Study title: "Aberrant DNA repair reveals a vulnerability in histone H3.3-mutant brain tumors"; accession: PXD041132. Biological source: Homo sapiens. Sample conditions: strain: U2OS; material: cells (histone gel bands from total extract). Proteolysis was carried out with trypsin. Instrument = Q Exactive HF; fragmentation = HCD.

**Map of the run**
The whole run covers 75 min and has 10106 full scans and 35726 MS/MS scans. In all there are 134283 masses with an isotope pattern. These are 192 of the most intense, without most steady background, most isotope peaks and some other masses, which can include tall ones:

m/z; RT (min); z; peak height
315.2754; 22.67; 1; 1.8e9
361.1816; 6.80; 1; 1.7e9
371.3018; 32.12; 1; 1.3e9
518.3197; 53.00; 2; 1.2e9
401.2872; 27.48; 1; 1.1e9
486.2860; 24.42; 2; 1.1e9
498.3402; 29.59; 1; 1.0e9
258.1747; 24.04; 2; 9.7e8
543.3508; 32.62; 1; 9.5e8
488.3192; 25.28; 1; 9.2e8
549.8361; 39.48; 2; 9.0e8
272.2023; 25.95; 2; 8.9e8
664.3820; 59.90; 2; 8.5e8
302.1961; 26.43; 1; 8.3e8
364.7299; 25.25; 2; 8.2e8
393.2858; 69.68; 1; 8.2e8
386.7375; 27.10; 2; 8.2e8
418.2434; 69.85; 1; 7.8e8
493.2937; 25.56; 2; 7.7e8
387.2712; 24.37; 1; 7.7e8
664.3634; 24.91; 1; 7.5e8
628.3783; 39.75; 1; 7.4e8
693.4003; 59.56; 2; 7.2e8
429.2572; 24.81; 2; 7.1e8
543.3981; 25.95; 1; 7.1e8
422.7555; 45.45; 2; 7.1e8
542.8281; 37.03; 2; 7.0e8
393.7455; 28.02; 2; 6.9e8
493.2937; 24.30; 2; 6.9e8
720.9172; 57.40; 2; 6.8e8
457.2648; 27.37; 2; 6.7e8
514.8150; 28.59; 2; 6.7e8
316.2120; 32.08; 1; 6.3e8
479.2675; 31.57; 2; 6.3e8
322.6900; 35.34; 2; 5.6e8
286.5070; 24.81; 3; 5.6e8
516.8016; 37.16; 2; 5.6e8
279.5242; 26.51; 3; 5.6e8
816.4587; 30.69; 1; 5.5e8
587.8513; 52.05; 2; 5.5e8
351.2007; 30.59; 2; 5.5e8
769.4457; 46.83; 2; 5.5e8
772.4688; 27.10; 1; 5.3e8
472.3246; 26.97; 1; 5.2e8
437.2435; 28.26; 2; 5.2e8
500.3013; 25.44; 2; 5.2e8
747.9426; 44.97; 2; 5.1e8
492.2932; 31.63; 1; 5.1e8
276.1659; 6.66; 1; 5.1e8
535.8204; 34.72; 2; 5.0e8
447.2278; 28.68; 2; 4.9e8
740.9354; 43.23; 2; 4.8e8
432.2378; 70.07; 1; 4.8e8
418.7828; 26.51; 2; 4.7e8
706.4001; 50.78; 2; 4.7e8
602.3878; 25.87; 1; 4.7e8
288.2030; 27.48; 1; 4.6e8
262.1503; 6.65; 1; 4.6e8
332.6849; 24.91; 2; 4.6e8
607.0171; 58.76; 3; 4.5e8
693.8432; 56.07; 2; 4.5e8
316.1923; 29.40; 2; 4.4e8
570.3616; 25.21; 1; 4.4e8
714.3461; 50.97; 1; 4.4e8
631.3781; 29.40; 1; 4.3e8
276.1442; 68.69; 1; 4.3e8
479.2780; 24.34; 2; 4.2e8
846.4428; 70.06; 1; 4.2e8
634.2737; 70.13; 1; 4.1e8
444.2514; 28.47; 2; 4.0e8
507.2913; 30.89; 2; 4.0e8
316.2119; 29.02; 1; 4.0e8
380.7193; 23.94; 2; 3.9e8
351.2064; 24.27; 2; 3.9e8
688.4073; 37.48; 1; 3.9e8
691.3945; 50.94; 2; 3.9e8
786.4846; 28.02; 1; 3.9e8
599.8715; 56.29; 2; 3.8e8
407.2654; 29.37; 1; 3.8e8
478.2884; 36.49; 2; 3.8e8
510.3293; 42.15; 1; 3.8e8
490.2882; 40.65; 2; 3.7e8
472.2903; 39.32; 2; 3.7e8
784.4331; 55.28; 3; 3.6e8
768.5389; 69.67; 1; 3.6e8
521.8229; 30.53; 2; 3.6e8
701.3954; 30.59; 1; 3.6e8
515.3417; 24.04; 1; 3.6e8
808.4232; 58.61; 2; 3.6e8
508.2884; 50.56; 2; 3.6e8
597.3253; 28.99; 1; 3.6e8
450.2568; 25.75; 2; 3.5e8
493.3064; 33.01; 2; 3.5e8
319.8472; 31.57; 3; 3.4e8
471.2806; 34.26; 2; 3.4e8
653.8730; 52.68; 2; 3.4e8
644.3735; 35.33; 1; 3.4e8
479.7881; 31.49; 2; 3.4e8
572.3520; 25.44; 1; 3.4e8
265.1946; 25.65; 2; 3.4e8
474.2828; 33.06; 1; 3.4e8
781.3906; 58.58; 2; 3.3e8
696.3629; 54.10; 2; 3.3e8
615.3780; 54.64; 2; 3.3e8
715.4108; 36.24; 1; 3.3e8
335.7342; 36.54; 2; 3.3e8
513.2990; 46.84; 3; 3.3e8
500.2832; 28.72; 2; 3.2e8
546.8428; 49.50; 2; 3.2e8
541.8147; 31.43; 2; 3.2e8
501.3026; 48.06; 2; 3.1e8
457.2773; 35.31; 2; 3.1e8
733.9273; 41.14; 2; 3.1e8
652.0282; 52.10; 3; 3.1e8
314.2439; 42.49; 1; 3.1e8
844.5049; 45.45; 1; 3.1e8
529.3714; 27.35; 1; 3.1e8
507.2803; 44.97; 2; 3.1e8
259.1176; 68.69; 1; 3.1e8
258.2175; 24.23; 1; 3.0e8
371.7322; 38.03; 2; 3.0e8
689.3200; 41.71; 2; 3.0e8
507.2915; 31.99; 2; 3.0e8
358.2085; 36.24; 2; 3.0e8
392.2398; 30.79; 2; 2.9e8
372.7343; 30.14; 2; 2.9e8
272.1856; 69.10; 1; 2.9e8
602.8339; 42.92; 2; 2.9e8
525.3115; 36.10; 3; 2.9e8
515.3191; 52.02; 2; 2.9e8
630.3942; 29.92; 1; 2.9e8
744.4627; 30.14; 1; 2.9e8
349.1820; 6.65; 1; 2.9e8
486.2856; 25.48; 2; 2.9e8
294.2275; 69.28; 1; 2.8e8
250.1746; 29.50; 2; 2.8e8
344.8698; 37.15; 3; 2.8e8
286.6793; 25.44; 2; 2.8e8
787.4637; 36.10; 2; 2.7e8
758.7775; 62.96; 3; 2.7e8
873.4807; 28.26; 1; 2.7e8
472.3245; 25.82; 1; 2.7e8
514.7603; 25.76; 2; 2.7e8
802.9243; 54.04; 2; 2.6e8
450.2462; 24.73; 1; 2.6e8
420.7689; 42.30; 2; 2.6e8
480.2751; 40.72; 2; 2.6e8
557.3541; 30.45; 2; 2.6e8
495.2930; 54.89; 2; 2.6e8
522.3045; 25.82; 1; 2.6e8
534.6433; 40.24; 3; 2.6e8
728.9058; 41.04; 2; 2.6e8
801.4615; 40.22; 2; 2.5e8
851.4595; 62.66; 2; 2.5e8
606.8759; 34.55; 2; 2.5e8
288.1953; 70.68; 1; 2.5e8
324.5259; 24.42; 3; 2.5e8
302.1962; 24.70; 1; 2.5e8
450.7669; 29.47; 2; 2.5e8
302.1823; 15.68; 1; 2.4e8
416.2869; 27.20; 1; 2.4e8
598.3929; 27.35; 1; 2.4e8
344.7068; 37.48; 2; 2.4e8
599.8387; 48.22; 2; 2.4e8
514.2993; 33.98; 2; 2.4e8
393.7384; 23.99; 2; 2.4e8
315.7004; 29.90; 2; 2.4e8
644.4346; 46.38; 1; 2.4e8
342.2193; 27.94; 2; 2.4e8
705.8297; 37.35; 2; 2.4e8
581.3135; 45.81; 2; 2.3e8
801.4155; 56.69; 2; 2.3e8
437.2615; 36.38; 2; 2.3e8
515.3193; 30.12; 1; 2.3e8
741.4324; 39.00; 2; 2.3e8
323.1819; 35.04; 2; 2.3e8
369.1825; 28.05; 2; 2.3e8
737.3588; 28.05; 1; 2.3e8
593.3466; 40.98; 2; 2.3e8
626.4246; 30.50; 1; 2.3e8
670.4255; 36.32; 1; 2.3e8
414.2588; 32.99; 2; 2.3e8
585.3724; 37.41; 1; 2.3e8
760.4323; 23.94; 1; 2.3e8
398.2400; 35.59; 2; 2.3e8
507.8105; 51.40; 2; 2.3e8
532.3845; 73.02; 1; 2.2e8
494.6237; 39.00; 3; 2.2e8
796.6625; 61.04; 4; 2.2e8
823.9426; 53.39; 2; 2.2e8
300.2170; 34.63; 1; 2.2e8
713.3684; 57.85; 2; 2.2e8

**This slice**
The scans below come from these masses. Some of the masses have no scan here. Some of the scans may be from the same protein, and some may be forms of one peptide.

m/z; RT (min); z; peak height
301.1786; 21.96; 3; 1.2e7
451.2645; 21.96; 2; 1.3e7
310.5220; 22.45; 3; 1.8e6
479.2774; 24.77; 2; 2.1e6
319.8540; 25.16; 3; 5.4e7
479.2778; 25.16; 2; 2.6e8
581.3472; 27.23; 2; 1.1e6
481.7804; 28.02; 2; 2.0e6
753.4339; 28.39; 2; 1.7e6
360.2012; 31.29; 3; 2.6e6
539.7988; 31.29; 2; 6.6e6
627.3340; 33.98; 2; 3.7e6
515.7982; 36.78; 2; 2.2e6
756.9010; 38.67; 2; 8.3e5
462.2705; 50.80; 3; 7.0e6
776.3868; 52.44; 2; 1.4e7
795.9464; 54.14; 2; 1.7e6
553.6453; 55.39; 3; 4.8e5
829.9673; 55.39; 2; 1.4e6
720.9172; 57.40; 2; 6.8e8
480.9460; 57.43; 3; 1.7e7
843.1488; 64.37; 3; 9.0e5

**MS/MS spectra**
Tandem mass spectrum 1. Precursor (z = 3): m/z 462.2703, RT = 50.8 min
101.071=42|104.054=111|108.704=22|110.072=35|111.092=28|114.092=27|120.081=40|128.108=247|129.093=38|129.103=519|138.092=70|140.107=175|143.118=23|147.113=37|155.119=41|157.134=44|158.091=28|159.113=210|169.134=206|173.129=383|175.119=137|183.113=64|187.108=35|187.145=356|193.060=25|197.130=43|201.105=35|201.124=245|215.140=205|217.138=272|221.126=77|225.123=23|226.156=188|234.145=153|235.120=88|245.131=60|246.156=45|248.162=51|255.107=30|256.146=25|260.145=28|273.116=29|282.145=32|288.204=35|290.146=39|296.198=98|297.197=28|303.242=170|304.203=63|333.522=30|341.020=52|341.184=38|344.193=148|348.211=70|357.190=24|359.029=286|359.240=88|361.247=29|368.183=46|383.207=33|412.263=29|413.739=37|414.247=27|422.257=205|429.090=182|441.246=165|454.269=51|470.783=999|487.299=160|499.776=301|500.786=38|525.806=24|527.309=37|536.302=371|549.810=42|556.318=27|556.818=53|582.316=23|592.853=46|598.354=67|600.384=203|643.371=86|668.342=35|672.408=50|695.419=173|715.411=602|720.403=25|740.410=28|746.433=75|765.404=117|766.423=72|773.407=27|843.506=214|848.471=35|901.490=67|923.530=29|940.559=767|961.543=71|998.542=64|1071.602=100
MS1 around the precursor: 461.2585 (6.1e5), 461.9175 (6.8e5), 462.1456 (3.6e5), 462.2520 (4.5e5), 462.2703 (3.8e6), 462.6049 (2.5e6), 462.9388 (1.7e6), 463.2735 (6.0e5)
Shortlist:
1. VTIMPKDIQLAR | 0.99
Fragment ions: 175.119 is y1; 246.156 is y2; 359.240 is y3; 487.299 is y4; 600.384 is y5; 715.411 is y6; 843.506 is y7; 422.257 is y7++; 940.559 is y8; 470.783 is y8++; 1071.602 is y9; 536.302 is y9++; 643.371 is y11++; 201.124 is b2; 158.091 is y1-NH3; 413.739 is y7-NH3++; 923.530 is y8-NH3; 183.113 is b2-H2O; 296.198 is b3-H2O; 441.246 is b8-NH3++; 173.129 is a2; 187.145 is internal TI-CO; 197.130 is internal TI-H2O; 215.140 is internal TI; 217.138 is internal IM-CO; 226.156 is internal PK; 245.131 is internal IM; 341.184 is internal PKD; 454.269 is internal PKDI; 101.071 is imm Q; 104.054 is imm M

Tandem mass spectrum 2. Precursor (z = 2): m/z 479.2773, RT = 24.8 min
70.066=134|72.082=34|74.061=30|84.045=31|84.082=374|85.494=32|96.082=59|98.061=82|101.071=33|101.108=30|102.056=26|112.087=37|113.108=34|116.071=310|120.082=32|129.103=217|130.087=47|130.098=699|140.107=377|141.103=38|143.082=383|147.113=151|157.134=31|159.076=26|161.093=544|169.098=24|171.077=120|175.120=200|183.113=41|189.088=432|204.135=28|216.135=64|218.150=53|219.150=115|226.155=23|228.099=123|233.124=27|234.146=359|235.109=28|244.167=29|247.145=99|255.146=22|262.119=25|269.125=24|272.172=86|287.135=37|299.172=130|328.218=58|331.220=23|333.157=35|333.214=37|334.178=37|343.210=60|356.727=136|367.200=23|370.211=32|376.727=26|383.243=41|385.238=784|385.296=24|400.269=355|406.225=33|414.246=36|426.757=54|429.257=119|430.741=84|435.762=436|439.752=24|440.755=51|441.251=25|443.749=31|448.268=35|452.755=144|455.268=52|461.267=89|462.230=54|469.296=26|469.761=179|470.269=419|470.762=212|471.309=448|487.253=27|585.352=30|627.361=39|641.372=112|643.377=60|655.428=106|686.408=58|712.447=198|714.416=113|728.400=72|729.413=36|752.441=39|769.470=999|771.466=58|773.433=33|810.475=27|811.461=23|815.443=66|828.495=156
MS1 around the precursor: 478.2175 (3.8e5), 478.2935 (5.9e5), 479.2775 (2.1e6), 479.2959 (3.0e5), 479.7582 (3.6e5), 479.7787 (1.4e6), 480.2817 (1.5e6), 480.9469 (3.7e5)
Shortlist:
1. STGGK[+56.0262]APRK | 0.90
Fragment ions: 147.113 is y1; 400.269 is y3; 471.309 is y4; 655.428 is y5; 328.218 is y5++; 712.447 is y6; 356.727 is y6++; 769.470 is y7; 385.238 is y7++; 435.762 is y8++; 189.088 is b2; 487.253 is b5; 406.225 is b8++; 129.103 is y1-H2O; 130.087 is y1-NH3; 383.243 is y3-NH3; 752.441 is y7-NH3; 376.727 is y7-NH3++; 426.757 is y8-H2O++; 171.077 is b2-H2O; 228.099 is b3-H2O; 161.093 is a2; 470.269 is p-H2O++; 470.762 is p-NH3++; 141.103 is internal AP-CO; 159.076 is internal TG; 169.098 is internal AP; 299.172 is internal GGK[+56.0262]; 370.211 is internal GGK[+56.0262]A; 70.066 is imm P; 74.061 is imm T; 84.082 is imm K-NH3; 101.108 is imm K; 112.087 is imm R-NH3

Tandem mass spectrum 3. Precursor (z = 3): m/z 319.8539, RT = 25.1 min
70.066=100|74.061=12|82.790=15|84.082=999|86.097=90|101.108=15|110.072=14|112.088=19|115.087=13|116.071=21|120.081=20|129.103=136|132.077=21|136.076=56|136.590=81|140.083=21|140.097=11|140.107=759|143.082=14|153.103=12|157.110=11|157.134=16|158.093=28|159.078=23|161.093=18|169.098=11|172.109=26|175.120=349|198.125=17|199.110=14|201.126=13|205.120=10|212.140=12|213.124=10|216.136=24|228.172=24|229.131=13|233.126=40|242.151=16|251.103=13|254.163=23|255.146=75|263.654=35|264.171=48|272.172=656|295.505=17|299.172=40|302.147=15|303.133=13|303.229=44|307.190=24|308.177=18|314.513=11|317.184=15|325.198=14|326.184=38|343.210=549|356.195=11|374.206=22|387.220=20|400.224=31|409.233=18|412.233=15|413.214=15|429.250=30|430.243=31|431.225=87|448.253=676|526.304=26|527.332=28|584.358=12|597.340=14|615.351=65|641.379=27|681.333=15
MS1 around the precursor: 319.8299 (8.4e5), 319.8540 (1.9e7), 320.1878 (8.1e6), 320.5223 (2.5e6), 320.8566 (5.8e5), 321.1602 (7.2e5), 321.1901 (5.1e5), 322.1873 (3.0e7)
Shortlist:
1. KSTGGK[+56.0262]APR | 0.90
Fragment ions: 175.120 is y1; 272.172 is y2; 136.590 is y2++; 343.210 is y3; 172.109 is y3++; 527.332 is y4; 264.171 is y4++; 584.358 is y5; 641.379 is y6; 216.136 is b2; 317.184 is b3; 374.206 is b4; 431.225 is b5; 615.351 is b6; 308.177 is b6++; 157.110 is y1-H2O; 158.093 is y1-NH3; 254.163 is y2-H2O; 255.146 is y2-NH3; 325.198 is y3-H2O; 326.184 is y3-NH3; 198.125 is b2-H2O; 199.110 is b2-NH3; 299.172 is b3-H2O; 356.195 is b4-H2O; 413.214 is b5-H2O; 597.340 is b6-H2O; 101.108 is a1; 159.078 is internal TG; 169.098 is internal AP; 242.151 is internal GK[+56.0262]; 303.133 is internal STGG; 400.224 is internal TGGK[+56.0262]; 70.066 is imm P; 74.061 is imm T; 84.082 is imm K-NH3; 112.088 is imm R-NH3

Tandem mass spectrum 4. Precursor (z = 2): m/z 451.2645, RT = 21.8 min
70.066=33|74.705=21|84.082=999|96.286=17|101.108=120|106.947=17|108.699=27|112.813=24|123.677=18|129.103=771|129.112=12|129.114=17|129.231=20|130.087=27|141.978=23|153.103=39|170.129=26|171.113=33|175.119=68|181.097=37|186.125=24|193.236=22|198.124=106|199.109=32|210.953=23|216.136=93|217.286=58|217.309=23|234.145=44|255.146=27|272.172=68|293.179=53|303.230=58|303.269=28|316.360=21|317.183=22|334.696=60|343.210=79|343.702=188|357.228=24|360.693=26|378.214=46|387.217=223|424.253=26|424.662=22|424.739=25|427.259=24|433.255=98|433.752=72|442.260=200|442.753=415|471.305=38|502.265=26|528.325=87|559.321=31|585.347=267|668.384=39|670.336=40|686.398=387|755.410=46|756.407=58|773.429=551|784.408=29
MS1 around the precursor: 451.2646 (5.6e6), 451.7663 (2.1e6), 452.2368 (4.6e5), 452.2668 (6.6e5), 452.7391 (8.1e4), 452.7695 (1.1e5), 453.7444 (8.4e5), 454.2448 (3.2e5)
Against scan 3, this peptide measures about 56.03 Da lighter. Recurring here: scan 3's b2, b3, y1, y2 and y3. Shifted by that mass: scan 3's b6 to 559.321, y4 to 471.305, y5 to 528.325, y6 to 585.347.
Shortlist:
1. KSTGGKAPR | 0.99
Fragment ions: 175.119 is y1; 272.172 is y2; 343.210 is y3; 471.305 is y4; 528.325 is y5; 585.347 is y6; 293.179 is y6++; 686.398 is y7; 343.702 is y7++; 773.429 is y8; 387.217 is y8++; 216.136 is b2; 317.183 is b3; 559.321 is b6; 255.146 is y2-NH3; 668.384 is y7-H2O; 334.696 is y7-H2O++; 755.410 is y8-H2O; 756.407 is y8-NH3; 378.214 is y8-H2O++; 198.124 is b2-H2O; 199.109 is b2-NH3; 101.108 is a1; 442.260 is p-H2O++; 442.753 is p-NH3++; 186.125 is internal GK; 70.066 is imm P; 84.082 is imm K-NH3; 129.114 is imm R

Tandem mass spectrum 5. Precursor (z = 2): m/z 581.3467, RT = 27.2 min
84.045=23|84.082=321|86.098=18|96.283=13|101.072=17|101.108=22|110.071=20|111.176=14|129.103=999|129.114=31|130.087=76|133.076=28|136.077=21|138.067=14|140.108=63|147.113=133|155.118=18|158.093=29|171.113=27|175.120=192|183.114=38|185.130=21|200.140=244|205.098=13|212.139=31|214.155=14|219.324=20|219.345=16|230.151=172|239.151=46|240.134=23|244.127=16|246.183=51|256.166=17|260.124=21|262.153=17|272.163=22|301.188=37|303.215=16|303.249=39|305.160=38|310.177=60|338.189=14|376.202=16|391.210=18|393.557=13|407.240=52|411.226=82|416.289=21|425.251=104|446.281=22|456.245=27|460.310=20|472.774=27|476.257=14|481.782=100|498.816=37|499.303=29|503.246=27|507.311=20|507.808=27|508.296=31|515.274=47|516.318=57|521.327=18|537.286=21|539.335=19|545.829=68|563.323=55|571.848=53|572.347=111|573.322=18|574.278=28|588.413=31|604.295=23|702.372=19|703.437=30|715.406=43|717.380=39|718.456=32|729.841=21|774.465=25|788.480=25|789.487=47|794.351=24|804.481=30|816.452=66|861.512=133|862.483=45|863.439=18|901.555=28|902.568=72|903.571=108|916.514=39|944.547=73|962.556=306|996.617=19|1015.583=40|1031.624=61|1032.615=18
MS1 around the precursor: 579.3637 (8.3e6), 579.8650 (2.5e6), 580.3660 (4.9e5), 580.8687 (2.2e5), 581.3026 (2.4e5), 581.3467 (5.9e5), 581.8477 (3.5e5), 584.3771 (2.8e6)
Shortlist:
1. AKTGTDKTLVK | 0.99
Fragment ions: 147.113 is y1; 246.183 is y2; 460.310 is y4; 588.413 is y5; 703.437 is y6; 804.481 is y7; 861.512 is y8; 962.556 is y9; 481.782 is y9++; 545.829 is y10++; 200.140 is b2; 301.188 is b3; 916.514 is b9; 1015.583 is b10; 508.296 is b10++; 129.103 is y1-H2O; 130.087 is y1-NH3; 944.547 is y9-H2O; 472.774 is y9-H2O++; 183.114 is b2-NH3; 572.347 is p-H2O++; 260.124 is internal TGT; 84.082 is imm K-NH3; 86.098 is imm L/I; 101.108 is imm K

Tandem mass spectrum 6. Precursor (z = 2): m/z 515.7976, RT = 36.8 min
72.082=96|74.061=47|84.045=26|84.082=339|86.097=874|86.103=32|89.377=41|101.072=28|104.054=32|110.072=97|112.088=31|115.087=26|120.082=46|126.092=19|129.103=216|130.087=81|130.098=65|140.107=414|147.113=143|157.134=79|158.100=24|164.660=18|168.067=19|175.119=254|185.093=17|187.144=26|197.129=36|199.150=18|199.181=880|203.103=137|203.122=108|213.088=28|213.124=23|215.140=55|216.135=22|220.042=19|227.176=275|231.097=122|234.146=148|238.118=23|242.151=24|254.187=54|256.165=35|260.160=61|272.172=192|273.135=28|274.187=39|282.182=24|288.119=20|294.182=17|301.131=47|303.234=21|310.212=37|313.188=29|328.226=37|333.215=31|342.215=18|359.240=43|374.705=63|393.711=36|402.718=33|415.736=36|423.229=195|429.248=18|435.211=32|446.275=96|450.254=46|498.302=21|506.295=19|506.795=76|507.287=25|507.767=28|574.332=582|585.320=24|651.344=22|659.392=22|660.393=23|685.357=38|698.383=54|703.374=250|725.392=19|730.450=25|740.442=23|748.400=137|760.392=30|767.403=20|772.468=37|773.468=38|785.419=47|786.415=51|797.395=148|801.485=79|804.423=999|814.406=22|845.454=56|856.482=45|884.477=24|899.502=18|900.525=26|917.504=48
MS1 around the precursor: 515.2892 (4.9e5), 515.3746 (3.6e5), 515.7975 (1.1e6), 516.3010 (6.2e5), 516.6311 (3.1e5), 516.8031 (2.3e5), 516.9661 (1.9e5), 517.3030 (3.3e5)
Shortlist:
1. LITEGASK[+56.0262]R | 0.90
Fragment ions: 175.119 is y1; 359.240 is y2; 446.275 is y3; 574.332 is y5; 703.374 is y6; 804.423 is y7; 402.718 is y7++; 917.504 is y8; 227.176 is b2; 328.226 is b3; 585.320 is b6; 856.482 is b8; 342.215 is y2-NH3; 429.248 is y3-NH3; 685.357 is y6-H2O; 786.415 is y7-H2O; 393.711 is y7-H2O++; 899.502 is y8-H2O; 450.254 is y8-H2O++; 310.212 is b3-H2O; 199.181 is a2; 506.795 is p-H2O++; 507.287 is p-NH3++; 187.144 is internal IT-CO; 197.129 is internal IT-H2O; 203.103 is internal TE-CO; 213.088 is internal TE-H2O; 215.140 is internal IT; 231.097 is internal TE; 288.119 is internal TEG; 74.061 is imm T; 84.045 is imm E-H2O; 86.097 is imm L/I; 112.088 is imm R-NH3

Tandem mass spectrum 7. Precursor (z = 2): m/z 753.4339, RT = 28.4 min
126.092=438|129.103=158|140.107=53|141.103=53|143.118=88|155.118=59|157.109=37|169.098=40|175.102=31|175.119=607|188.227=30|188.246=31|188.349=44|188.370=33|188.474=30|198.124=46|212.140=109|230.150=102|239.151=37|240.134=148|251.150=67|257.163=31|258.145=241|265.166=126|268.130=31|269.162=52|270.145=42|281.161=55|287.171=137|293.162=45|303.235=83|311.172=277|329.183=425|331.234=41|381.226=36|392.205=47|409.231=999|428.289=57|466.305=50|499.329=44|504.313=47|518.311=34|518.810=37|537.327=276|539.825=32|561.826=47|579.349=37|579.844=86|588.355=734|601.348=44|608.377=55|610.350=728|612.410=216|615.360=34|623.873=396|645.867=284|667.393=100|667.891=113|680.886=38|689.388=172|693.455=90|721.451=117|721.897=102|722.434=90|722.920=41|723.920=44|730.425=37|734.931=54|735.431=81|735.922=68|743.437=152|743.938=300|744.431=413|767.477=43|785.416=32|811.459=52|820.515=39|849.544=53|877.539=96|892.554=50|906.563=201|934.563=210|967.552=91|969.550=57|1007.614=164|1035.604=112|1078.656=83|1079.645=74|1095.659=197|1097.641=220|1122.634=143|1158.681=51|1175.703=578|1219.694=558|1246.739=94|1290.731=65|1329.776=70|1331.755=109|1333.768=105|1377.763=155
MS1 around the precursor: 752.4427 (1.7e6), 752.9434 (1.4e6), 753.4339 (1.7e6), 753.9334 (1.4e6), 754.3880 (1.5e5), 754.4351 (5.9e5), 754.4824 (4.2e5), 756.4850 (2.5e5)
Shortlist:
1. KSAPSTGGVK[+56.0262]KPHR | 0.85
2. something else | 0.15
Fragment ions: 175.119 is y1; 409.231 is y3; 537.327 is y4; 721.451 is y5; 820.515 is y6; 877.539 is y7; 934.563 is y8; 1035.604 is y9; 518.311 is y9++; 1122.634 is y10; 561.826 is y10++; 1219.694 is y11; 610.350 is y11++; 1290.731 is y12; 645.867 is y12++; 1377.763 is y13; 689.388 is y13++; 287.171 is b3; 785.416 is b9; 969.550 is b10; 1097.641 is b11; 1331.755 is b13; 157.109 is y1-H2O; 392.205 is y3-NH3; 601.348 is y11-H2O++; 198.124 is b2-H2O; 269.162 is b3-H2O; 270.145 is b3-NH3; 744.431 is p-H2O++; 141.103 is internal AP-CO; 169.098 is internal AP; 518.810 is y9++ iso1

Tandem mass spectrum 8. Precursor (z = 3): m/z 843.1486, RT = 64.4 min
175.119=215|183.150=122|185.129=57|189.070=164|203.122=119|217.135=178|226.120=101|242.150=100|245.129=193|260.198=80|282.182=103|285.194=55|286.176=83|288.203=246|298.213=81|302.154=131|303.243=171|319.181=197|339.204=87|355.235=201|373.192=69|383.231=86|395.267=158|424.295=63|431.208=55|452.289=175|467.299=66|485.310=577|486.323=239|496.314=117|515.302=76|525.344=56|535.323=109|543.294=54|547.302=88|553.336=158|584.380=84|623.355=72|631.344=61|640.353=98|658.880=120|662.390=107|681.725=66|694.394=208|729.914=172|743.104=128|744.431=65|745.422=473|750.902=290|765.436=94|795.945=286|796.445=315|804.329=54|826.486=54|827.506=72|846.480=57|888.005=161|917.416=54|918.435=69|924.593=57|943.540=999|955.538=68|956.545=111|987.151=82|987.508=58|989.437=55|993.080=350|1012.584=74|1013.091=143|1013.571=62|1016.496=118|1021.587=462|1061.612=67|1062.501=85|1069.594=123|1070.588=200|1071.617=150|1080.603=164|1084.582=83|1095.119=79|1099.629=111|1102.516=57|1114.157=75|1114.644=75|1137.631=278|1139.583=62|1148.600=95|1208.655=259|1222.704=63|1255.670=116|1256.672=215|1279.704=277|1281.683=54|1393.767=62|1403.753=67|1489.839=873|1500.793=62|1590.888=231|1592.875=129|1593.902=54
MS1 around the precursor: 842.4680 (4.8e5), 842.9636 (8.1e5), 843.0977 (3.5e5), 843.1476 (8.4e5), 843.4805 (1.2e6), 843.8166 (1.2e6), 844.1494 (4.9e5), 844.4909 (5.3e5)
Shortlist:
1. MGLK[+56.0262]GPLK[+56.0262]TPIAAGHPSMNLLLR | 0.90
Fragment ions: 175.119 is y1; 288.203 is y2; 846.480 is y7; 943.540 is y8; 1080.603 is y9; 1137.631 is y10; 1208.655 is y11; 1279.704 is y12; 1489.839 is y14; 745.422 is y14++; 1590.888 is y15; 795.945 is y15++; 888.005 is y16++; 993.080 is y18++; 1021.587 is y19++; 189.070 is b2; 302.154 is b3; 543.294 is b5; 640.353 is b6; 631.344 is y12-H2O++; 1012.584 is y19-H2O++; 515.302 is a5; 282.182 is internal PIA; 339.204 is internal K[+56.0262]GP; 355.235 is internal GLK[+56.0262]; 383.231 is internal K[+56.0262]TP; 395.267 is internal PLK[+56.0262]; 452.289 is internal LK[+56.0262]GP; 496.314 is internal PLK[+56.0262]T; 547.302 is internal PIAAGH; 796.445 is y15++ iso1; 1013.091 is y19-H2O++ iso1

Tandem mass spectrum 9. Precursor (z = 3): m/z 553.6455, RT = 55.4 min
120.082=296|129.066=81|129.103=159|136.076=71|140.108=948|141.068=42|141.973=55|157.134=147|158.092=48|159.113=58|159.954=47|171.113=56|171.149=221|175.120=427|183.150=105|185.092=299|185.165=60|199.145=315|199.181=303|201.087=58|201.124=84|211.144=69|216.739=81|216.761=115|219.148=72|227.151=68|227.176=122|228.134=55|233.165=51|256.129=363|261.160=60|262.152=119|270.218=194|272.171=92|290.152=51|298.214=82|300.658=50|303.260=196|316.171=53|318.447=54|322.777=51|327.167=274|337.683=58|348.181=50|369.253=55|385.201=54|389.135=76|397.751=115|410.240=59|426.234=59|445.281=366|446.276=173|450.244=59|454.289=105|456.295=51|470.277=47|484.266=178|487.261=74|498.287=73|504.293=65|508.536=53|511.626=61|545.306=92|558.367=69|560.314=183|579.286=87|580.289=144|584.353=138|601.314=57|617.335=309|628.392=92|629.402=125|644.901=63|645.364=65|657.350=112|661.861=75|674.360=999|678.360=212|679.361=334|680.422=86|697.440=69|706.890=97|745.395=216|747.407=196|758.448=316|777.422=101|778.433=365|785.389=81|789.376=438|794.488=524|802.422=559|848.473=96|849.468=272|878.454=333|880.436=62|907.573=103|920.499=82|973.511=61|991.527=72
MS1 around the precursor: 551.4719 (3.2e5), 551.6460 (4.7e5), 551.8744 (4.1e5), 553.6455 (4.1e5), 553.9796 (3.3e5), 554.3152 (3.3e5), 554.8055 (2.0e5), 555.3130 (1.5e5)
Shortlist:
1. FLK[+56.0262]IAEVGAGGNK[+56.0262]SR | 0.90
Fragment ions: 175.120 is y1; 262.152 is y2; 446.276 is y3; 560.314 is y4; 617.335 is y5; 674.360 is y6; 337.683 is y6++; 745.395 is y7; 802.422 is y8; 261.160 is b2; 445.281 is b3; 558.367 is b4; 629.402 is b5; 758.448 is b6; 158.092 is y1-NH3; 300.658 is y5-NH3++; 785.389 is y8-NH3; 233.165 is a2; 228.134 is internal VGA; 369.253 is internal K[+56.0262]IA; 120.082 is imm F

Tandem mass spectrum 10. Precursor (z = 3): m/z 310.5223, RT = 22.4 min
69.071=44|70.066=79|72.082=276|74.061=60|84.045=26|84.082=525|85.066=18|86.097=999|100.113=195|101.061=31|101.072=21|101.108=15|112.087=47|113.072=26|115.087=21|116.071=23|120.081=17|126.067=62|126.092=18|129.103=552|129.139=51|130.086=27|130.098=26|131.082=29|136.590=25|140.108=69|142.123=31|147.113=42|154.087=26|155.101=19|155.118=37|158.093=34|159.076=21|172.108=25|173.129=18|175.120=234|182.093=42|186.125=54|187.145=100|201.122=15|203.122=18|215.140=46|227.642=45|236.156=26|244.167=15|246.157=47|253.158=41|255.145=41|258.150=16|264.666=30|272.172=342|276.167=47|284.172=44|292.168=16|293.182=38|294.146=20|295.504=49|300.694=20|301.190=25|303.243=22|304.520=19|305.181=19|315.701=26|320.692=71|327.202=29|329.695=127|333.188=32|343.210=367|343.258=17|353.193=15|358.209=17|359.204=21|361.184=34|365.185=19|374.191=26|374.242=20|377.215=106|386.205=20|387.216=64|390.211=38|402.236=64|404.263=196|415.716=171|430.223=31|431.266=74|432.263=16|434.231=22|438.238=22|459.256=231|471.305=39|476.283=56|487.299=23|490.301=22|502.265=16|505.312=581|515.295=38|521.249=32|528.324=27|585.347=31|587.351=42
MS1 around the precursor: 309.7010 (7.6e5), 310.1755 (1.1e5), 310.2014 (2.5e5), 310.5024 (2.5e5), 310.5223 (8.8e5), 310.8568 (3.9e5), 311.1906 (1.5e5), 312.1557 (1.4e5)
Relative to scan 4, the neutral mass is about 28.03 Da heavier. Recurring here: that scan's y1, y2, y3, y4, y5, y6 and y8++. Moved by the same mass: that scan's b2 to 244.167, b6 to 587.351.
Shortlist:
1. K[+28.0313]STGGKAPR | 0.80
2. something else | 0.20
Fragment ions: 175.120 is y1; 272.172 is y2; 136.590 is y2++; 343.210 is y3; 172.108 is y3++; 471.305 is y4; 236.156 is y4++; 528.324 is y5; 264.666 is y5++; 585.347 is y6; 387.216 is y8++; 244.167 is b2; 402.236 is b4; 459.256 is b5; 587.351 is b6; 329.695 is b7++; 158.093 is y1-NH3; 255.145 is y2-NH3; 227.642 is y4-NH3++; 327.202 is b3-H2O; 320.692 is b7-H2O++; 129.139 is a1; 374.242 is a4; 304.520 is p-H2O+++; 70.066 is imm P; 74.061 is imm T; 84.082 is imm K-NH3; 101.108 is imm K; 112.087 is imm R-NH3

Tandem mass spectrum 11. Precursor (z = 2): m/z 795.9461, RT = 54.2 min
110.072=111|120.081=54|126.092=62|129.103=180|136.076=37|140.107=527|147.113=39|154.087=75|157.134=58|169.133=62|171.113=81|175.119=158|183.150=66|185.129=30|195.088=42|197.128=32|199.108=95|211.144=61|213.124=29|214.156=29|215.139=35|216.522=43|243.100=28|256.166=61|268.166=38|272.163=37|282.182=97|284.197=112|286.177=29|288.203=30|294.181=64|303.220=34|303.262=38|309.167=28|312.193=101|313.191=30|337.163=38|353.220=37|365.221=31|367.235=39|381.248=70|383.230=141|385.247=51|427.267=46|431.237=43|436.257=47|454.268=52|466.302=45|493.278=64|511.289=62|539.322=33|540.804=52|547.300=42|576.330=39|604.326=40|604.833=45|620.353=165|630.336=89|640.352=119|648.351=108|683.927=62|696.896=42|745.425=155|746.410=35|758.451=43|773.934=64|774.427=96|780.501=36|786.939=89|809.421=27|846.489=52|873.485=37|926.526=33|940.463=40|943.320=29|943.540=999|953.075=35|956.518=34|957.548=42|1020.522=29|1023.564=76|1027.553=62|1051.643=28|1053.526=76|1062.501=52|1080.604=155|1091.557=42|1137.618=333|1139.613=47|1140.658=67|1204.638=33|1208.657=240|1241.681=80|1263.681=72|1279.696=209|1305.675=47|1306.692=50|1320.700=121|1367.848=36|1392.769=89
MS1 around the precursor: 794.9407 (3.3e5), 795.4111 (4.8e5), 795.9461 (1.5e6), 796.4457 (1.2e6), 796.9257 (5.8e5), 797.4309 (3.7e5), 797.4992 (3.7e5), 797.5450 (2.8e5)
Compared with scan 8, the neutral mass is about 936.55 Da lighter. Shared peaks include that scan's y2, y7, y8, y9, y10, y11, y12 and y14++.
Shortlist:
1. TPIAAGHPSMNLLLR | 0.99
Fragment ions: 175.119 is y1; 288.203 is y2; 846.489 is y7; 943.540 is y8; 1080.604 is y9; 540.804 is y9++; 1137.618 is y10; 1208.657 is y11; 604.833 is y11++; 1279.696 is y12; 640.352 is y12++; 1392.769 is y13; 696.896 is y13++; 745.425 is y14++; 199.108 is b2; 312.193 is b3; 383.230 is b4; 454.268 is b5; 511.289 is b6; 648.351 is b7; 294.181 is b3-H2O; 365.221 is b4-H2O; 436.257 is b5-H2O; 493.278 is b6-H2O; 630.336 is b7-H2O; 171.113 is a2; 284.197 is a3; 620.353 is a7; 786.939 is p-H2O++; 157.134 is internal IA-CO; 183.150 is internal PI-CO; 185.129 is internal IA; 195.088 is internal GH; 211.144 is internal PI; 256.166 is internal IAA; 282.182 is internal PIA; 337.163 is internal AAGH; 353.220 is internal PIAA; 547.300 is internal PIAAGH; 110.072 is imm H

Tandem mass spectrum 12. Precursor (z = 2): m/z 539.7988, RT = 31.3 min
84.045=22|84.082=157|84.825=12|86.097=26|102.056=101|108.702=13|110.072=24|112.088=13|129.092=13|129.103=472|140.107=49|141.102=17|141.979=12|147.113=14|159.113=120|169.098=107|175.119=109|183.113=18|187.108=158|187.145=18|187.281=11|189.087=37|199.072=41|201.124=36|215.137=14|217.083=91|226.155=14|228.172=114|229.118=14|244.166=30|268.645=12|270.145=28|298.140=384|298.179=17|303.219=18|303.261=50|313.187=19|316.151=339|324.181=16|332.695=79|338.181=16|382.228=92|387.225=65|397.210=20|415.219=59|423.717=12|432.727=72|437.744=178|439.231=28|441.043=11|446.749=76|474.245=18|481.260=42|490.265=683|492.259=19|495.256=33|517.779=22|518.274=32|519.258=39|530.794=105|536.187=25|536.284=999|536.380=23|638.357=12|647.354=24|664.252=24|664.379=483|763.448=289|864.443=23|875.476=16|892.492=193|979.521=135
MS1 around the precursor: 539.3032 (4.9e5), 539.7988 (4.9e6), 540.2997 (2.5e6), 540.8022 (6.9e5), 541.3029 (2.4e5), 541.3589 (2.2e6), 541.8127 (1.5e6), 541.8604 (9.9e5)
Shortlist:
1. VSEVKPTYR | 0.99
Fragment ions: 175.119 is y1; 338.181 is y2; 439.231 is y3; 536.284 is y4; 268.645 is y4++; 664.379 is y5; 332.695 is y5++; 763.448 is y6; 382.228 is y6++; 892.492 is y7; 446.749 is y7++; 979.521 is y8; 490.265 is y8++; 187.108 is b2; 316.151 is b3; 415.219 is b4; 518.274 is y4-H2O; 519.258 is y4-NH3; 647.354 is y5-NH3; 324.181 is y5-NH3++; 437.744 is y7-H2O++; 481.260 is y8-H2O++; 169.098 is b2-H2O; 298.140 is b3-H2O; 397.210 is b4-H2O; 159.113 is a2; 387.225 is a4; 530.794 is p-H2O++; 189.087 is internal SE-CO; 199.072 is internal SE-H2O; 201.124 is internal EV-CO; 217.083 is internal SE; 226.155 is internal KP; 228.172 is internal VK; 229.118 is internal EV; 84.045 is imm E-H2O; 84.082 is imm K-NH3; 102.056 is imm E; 112.088 is imm R-NH3

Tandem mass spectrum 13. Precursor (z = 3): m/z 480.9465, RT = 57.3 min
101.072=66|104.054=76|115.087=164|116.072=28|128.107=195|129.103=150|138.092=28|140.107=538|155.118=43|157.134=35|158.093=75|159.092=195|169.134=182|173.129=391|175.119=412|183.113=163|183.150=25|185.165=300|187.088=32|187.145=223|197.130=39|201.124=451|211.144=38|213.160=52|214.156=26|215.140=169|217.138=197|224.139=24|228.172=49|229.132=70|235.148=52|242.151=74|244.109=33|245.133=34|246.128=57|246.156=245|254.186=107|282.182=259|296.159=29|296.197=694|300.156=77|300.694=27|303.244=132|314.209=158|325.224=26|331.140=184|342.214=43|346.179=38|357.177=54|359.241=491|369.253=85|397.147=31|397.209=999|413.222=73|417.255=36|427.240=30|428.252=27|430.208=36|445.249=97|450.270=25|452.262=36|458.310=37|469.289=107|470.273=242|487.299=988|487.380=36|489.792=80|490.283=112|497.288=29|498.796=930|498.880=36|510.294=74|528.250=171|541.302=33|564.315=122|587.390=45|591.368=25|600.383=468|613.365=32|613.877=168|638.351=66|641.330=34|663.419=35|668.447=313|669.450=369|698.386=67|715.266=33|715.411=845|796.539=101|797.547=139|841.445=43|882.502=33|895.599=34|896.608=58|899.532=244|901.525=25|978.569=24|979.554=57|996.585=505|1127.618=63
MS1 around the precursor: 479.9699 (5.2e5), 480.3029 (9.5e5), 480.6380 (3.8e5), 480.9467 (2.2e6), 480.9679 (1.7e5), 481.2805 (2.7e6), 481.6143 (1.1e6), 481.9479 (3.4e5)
Compared with scan 1, this peptide measures about 56.03 Da heavier. Shared peaks include scan 1's b2, y1, y2, y3, y4, y5 and y6. Shifted by that mass, divided by the ion's charge: that scan's y7 to 899.532, y7++ to 450.270, y8 to 996.585, y8++ to 498.796, y9 to 1127.618.
Shortlist:
1. VTIMPK[+56.0262]DIQLAR | 0.90
Fragment ions: 175.119 is y1; 246.156 is y2; 359.241 is y3; 487.299 is y4; 600.383 is y5; 300.694 is y5++; 715.411 is y6; 899.532 is y7; 450.270 is y7++; 996.585 is y8; 498.796 is y8++; 1127.618 is y9; 564.315 is y9++; 201.124 is b2; 314.209 is b3; 445.249 is b4; 841.445 is b7; 158.093 is y1-NH3; 229.132 is y2-NH3; 342.214 is y3-NH3; 469.289 is y4-H2O; 470.273 is y4-NH3; 698.386 is y6-NH3; 882.502 is y7-NH3; 978.569 is y8-H2O; 979.554 is y8-NH3; 489.792 is y8-H2O++; 490.283 is y8-NH3++; 183.113 is b2-H2O; 296.197 is b3-H2O; 427.240 is b4-H2O; 173.129 is a2; 417.255 is a4; 187.145 is internal TI-CO; 197.130 is internal TI-H2O; 214.156 is internal IQ-CO; 215.140 is internal TI; 217.138 is internal IM-CO; 242.151 is internal IQ; 245.133 is internal IM; 254.186 is internal PK[+56.0262]-CO; 282.182 is internal PK[+56.0262]; 300.156 is internal K[+56.0262]D; 346.179 is internal TIM; 357.177 is internal DIQ; 397.209 is internal PK[+56.0262]D; 413.222 is internal MPK[+56.0262]; 510.294 is internal PK[+56.0262]DI; 528.250 is internal MPK[+56.0262]D; 541.302 is internal K[+56.0262]DIQ; 638.351 is internal PK[+56.0262]DIQ; 101.072 is imm Q; 104.054 is imm M

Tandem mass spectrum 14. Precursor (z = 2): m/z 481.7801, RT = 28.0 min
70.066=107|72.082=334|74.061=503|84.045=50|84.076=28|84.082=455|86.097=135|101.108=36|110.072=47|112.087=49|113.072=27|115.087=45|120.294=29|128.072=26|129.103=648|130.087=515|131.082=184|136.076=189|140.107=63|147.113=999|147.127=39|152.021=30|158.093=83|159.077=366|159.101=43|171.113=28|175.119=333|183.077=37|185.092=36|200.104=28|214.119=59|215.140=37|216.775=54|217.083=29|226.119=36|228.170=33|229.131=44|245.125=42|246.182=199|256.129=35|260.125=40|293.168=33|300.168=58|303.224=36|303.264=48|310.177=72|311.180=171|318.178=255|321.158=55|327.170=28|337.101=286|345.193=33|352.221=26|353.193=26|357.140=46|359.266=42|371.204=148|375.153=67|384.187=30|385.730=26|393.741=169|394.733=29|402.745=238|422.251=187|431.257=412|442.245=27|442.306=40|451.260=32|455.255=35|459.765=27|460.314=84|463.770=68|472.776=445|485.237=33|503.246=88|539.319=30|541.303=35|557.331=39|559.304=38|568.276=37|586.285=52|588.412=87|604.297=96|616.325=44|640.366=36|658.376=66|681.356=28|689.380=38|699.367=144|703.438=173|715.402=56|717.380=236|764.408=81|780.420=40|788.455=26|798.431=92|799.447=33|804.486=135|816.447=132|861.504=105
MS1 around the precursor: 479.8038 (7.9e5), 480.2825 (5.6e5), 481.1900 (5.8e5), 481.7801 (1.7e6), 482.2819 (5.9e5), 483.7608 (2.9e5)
Against scan 5, the neutral mass is about 199.13 Da lighter. Recurring here: that scan's y1, y2, y4, y5, y6, y7 and y8. Moved by the same mass: scan 5's b9 to 717.380 (b7 here), b10 to 816.447 (b8 here).
Shortlist:
1. TGTDKTLVK | 0.99
Fragment ions: 147.113 is y1; 246.182 is y2; 359.266 is y3; 460.314 is y4; 588.412 is y5; 703.438 is y6; 352.221 is y6++; 804.486 is y7; 402.745 is y7++; 861.504 is y8; 431.257 is y8++; 159.077 is b2; 260.125 is b3; 375.153 is b4; 503.246 is b5; 604.297 is b6; 717.380 is b7; 816.447 is b8; 129.103 is y1-H2O; 130.087 is y1-NH3; 228.170 is y2-H2O; 442.306 is y4-H2O; 393.741 is y7-H2O++; 422.251 is y8-H2O++; 357.140 is b4-H2O; 485.237 is b5-H2O; 586.285 is b6-H2O; 699.367 is b7-H2O; 798.431 is b8-H2O; 74.061 is a1; 131.082 is a2; 689.380 is a7; 788.455 is a8; 472.776 is p-H2O++; 215.140 is internal TL; 217.083 is internal TD; 72.082 is imm V; 84.082 is imm K-NH3; 86.097 is imm L/I; 101.108 is imm K

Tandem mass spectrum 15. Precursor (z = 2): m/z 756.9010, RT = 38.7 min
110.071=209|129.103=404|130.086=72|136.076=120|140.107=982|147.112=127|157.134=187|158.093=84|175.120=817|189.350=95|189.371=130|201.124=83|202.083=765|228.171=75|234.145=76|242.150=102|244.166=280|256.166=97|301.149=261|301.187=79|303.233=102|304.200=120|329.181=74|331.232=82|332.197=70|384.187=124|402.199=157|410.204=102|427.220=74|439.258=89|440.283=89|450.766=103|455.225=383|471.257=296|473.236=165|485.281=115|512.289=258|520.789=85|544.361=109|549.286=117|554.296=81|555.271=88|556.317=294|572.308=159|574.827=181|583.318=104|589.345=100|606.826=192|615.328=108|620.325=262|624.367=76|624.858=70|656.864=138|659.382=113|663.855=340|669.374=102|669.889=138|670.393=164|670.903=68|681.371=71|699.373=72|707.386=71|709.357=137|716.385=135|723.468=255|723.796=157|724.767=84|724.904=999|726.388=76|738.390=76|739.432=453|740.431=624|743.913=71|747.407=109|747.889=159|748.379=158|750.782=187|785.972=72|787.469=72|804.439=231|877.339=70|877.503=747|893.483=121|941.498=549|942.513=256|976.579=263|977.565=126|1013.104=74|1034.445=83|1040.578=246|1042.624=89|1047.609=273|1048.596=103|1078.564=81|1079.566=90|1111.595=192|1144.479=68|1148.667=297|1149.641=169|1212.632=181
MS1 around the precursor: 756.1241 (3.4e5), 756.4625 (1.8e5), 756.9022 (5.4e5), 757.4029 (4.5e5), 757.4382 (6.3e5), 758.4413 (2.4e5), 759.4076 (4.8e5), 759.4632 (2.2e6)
Shortlist:
1. SNVTAVHK[+56.0262]ANIM[+15.9949]R | 0.90
Fragment ions: 175.120 is y1; 549.286 is y4; 620.325 is y5; 804.439 is y6; 941.498 is y7; 471.257 is y7++; 1040.578 is y8; 520.789 is y8++; 1111.595 is y9; 1212.632 is y10; 606.826 is y10++; 202.083 is b2; 301.149 is b3; 402.199 is b4; 473.236 is b5; 572.308 is b6; 709.357 is b7; 893.483 is b8; 1078.564 is b10; 158.093 is y1-NH3; 485.281 is y4-CH4SO; 556.317 is y5-CH4SO; 877.503 is y7-CH4SO; 1047.609 is y9-CH4SO; 574.827 is y10-CH4SO++; 384.187 is b4-H2O; 455.225 is b5-H2O; 554.296 is b6-H2O; 555.271 is b6-NH3; 681.371 is a7; 724.904 is p-CH4SO++; 747.889 is p-H2O++; 748.379 is p-NH3++; 110.071 is imm H; 1079.566 is b10 iso1

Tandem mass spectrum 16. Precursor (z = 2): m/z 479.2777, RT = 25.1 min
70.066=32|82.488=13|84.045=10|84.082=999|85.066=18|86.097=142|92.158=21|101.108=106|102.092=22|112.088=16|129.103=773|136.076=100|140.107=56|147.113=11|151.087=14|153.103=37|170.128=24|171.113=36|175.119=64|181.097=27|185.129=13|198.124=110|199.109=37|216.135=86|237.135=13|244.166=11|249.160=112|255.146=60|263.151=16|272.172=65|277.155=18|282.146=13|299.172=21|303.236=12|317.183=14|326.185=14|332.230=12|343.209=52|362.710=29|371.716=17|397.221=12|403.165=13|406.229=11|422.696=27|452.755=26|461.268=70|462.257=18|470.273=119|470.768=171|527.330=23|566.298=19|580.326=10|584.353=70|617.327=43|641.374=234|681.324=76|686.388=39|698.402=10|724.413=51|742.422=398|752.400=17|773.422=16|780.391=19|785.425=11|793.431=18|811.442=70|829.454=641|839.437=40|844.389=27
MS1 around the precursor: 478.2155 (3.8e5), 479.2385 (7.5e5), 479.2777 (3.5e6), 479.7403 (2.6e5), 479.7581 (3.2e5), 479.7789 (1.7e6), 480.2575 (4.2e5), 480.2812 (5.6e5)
The same neutral mass as scan 3, at another charge and at about the same time. Shared peaks include scan 3's b2, b3, y1, y2, y3, y4, y5 and y6.
Shortlist:
1. KSTGGK[+56.0262]APR | 0.90
Fragment ions: 175.119 is y1; 272.172 is y2; 343.209 is y3; 527.330 is y4; 584.353 is y5; 641.374 is y6; 742.422 is y7; 371.716 is y7++; 829.454 is y8; 216.135 is b2; 317.183 is b3; 686.388 is b7; 255.146 is y2-NH3; 326.185 is y3-NH3; 724.413 is y7-H2O; 362.710 is y7-H2O++; 811.442 is y8-H2O; 406.229 is y8-H2O++; 198.124 is b2-H2O; 199.109 is b2-NH3; 299.172 is b3-H2O; 101.108 is a1; 470.273 is p-H2O++; 470.768 is p-NH3++; 70.066 is imm P; 84.082 is imm K-NH3; 112.088 is imm R-NH3

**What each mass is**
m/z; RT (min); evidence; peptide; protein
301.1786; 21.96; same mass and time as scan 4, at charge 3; KSTGGKAPR; H3-3A (or a close relative)
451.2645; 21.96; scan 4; KSTGGKAPR; H3-3A (or a close relative)
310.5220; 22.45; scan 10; K[+28.0313]STGGKAPR (uncertain); H3-3A (or a close relative), if the peptide is right
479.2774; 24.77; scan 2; STGGK[+56.0262]APRK; H3-3A (or a close relative)
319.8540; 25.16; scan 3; KSTGGK[+56.0262]APR; H3-3A (or a close relative)
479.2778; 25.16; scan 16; KSTGGK[+56.0262]APR; H3-3A (or a close relative)
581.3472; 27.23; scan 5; AKTGTDKTLVK; COTL1
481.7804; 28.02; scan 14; TGTDKTLVK; COTL1
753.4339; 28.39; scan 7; KSAPSTGGVK[+56.0262]KPHR; H3-3A
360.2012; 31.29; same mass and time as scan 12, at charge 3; VSEVKPTYR; PURA
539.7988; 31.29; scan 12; VSEVKPTYR; PURA
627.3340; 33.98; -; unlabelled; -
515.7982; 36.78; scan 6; LITEGASK[+56.0262]R; IDH3A
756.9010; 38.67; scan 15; SNVTAVHK[+56.0262]ANIM[+15.9949]R; IDH3A
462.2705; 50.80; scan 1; VTIMPKDIQLAR; H3-3A (or a close relative)
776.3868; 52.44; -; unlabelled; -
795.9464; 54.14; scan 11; TPIAAGHPSMNLLLR; IDH3A
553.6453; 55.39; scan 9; FLK[+56.0262]IAEVGAGGNK[+56.0262]SR; PURA
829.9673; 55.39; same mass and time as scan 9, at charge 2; FLK[+56.0262]IAEVGAGGNK[+56.0262]SR; PURA
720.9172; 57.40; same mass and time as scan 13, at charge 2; VTIMPK[+56.0262]DIQLAR; H3-3A (or a close relative)
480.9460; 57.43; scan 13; VTIMPK[+56.0262]DIQLAR; H3-3A (or a close relative)
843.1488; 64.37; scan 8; MGLK[+56.0262]GPLK[+56.0262]TPIAAGHPSMNLLLR; IDH3A

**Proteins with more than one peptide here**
- Scans 1, 2, 3, 4, 7, 13 and 16: 4 peptides of Histone H3.3 (H3-3A, P84243). These scans cover residues 10-19, 28-41 and 118-129 of its 136 residues. 3 of the peptides could also come from a close relative. Scan 10 may belong here too.
- Scans 5 and 14: 2 peptides of Coactosin-like protein (COTL1, Q14019). These scans cover residues 92-102 of its 142 residues.
- Scans 6, 8, 11 and 15: 4 peptides of Isocitrate dehydrogenase [NAD] subunit alpha, mitochondrial (IDH3A, P50213). These scans cover residues 93-115, 170-178 and 193-205 of its 366 residues.
- Scans 9 and 12: 2 peptides of Transcriptional activator protein Pur-alpha (PURA, Q00577). These scans cover residues 85-99 and 246-254 of its 322 residues.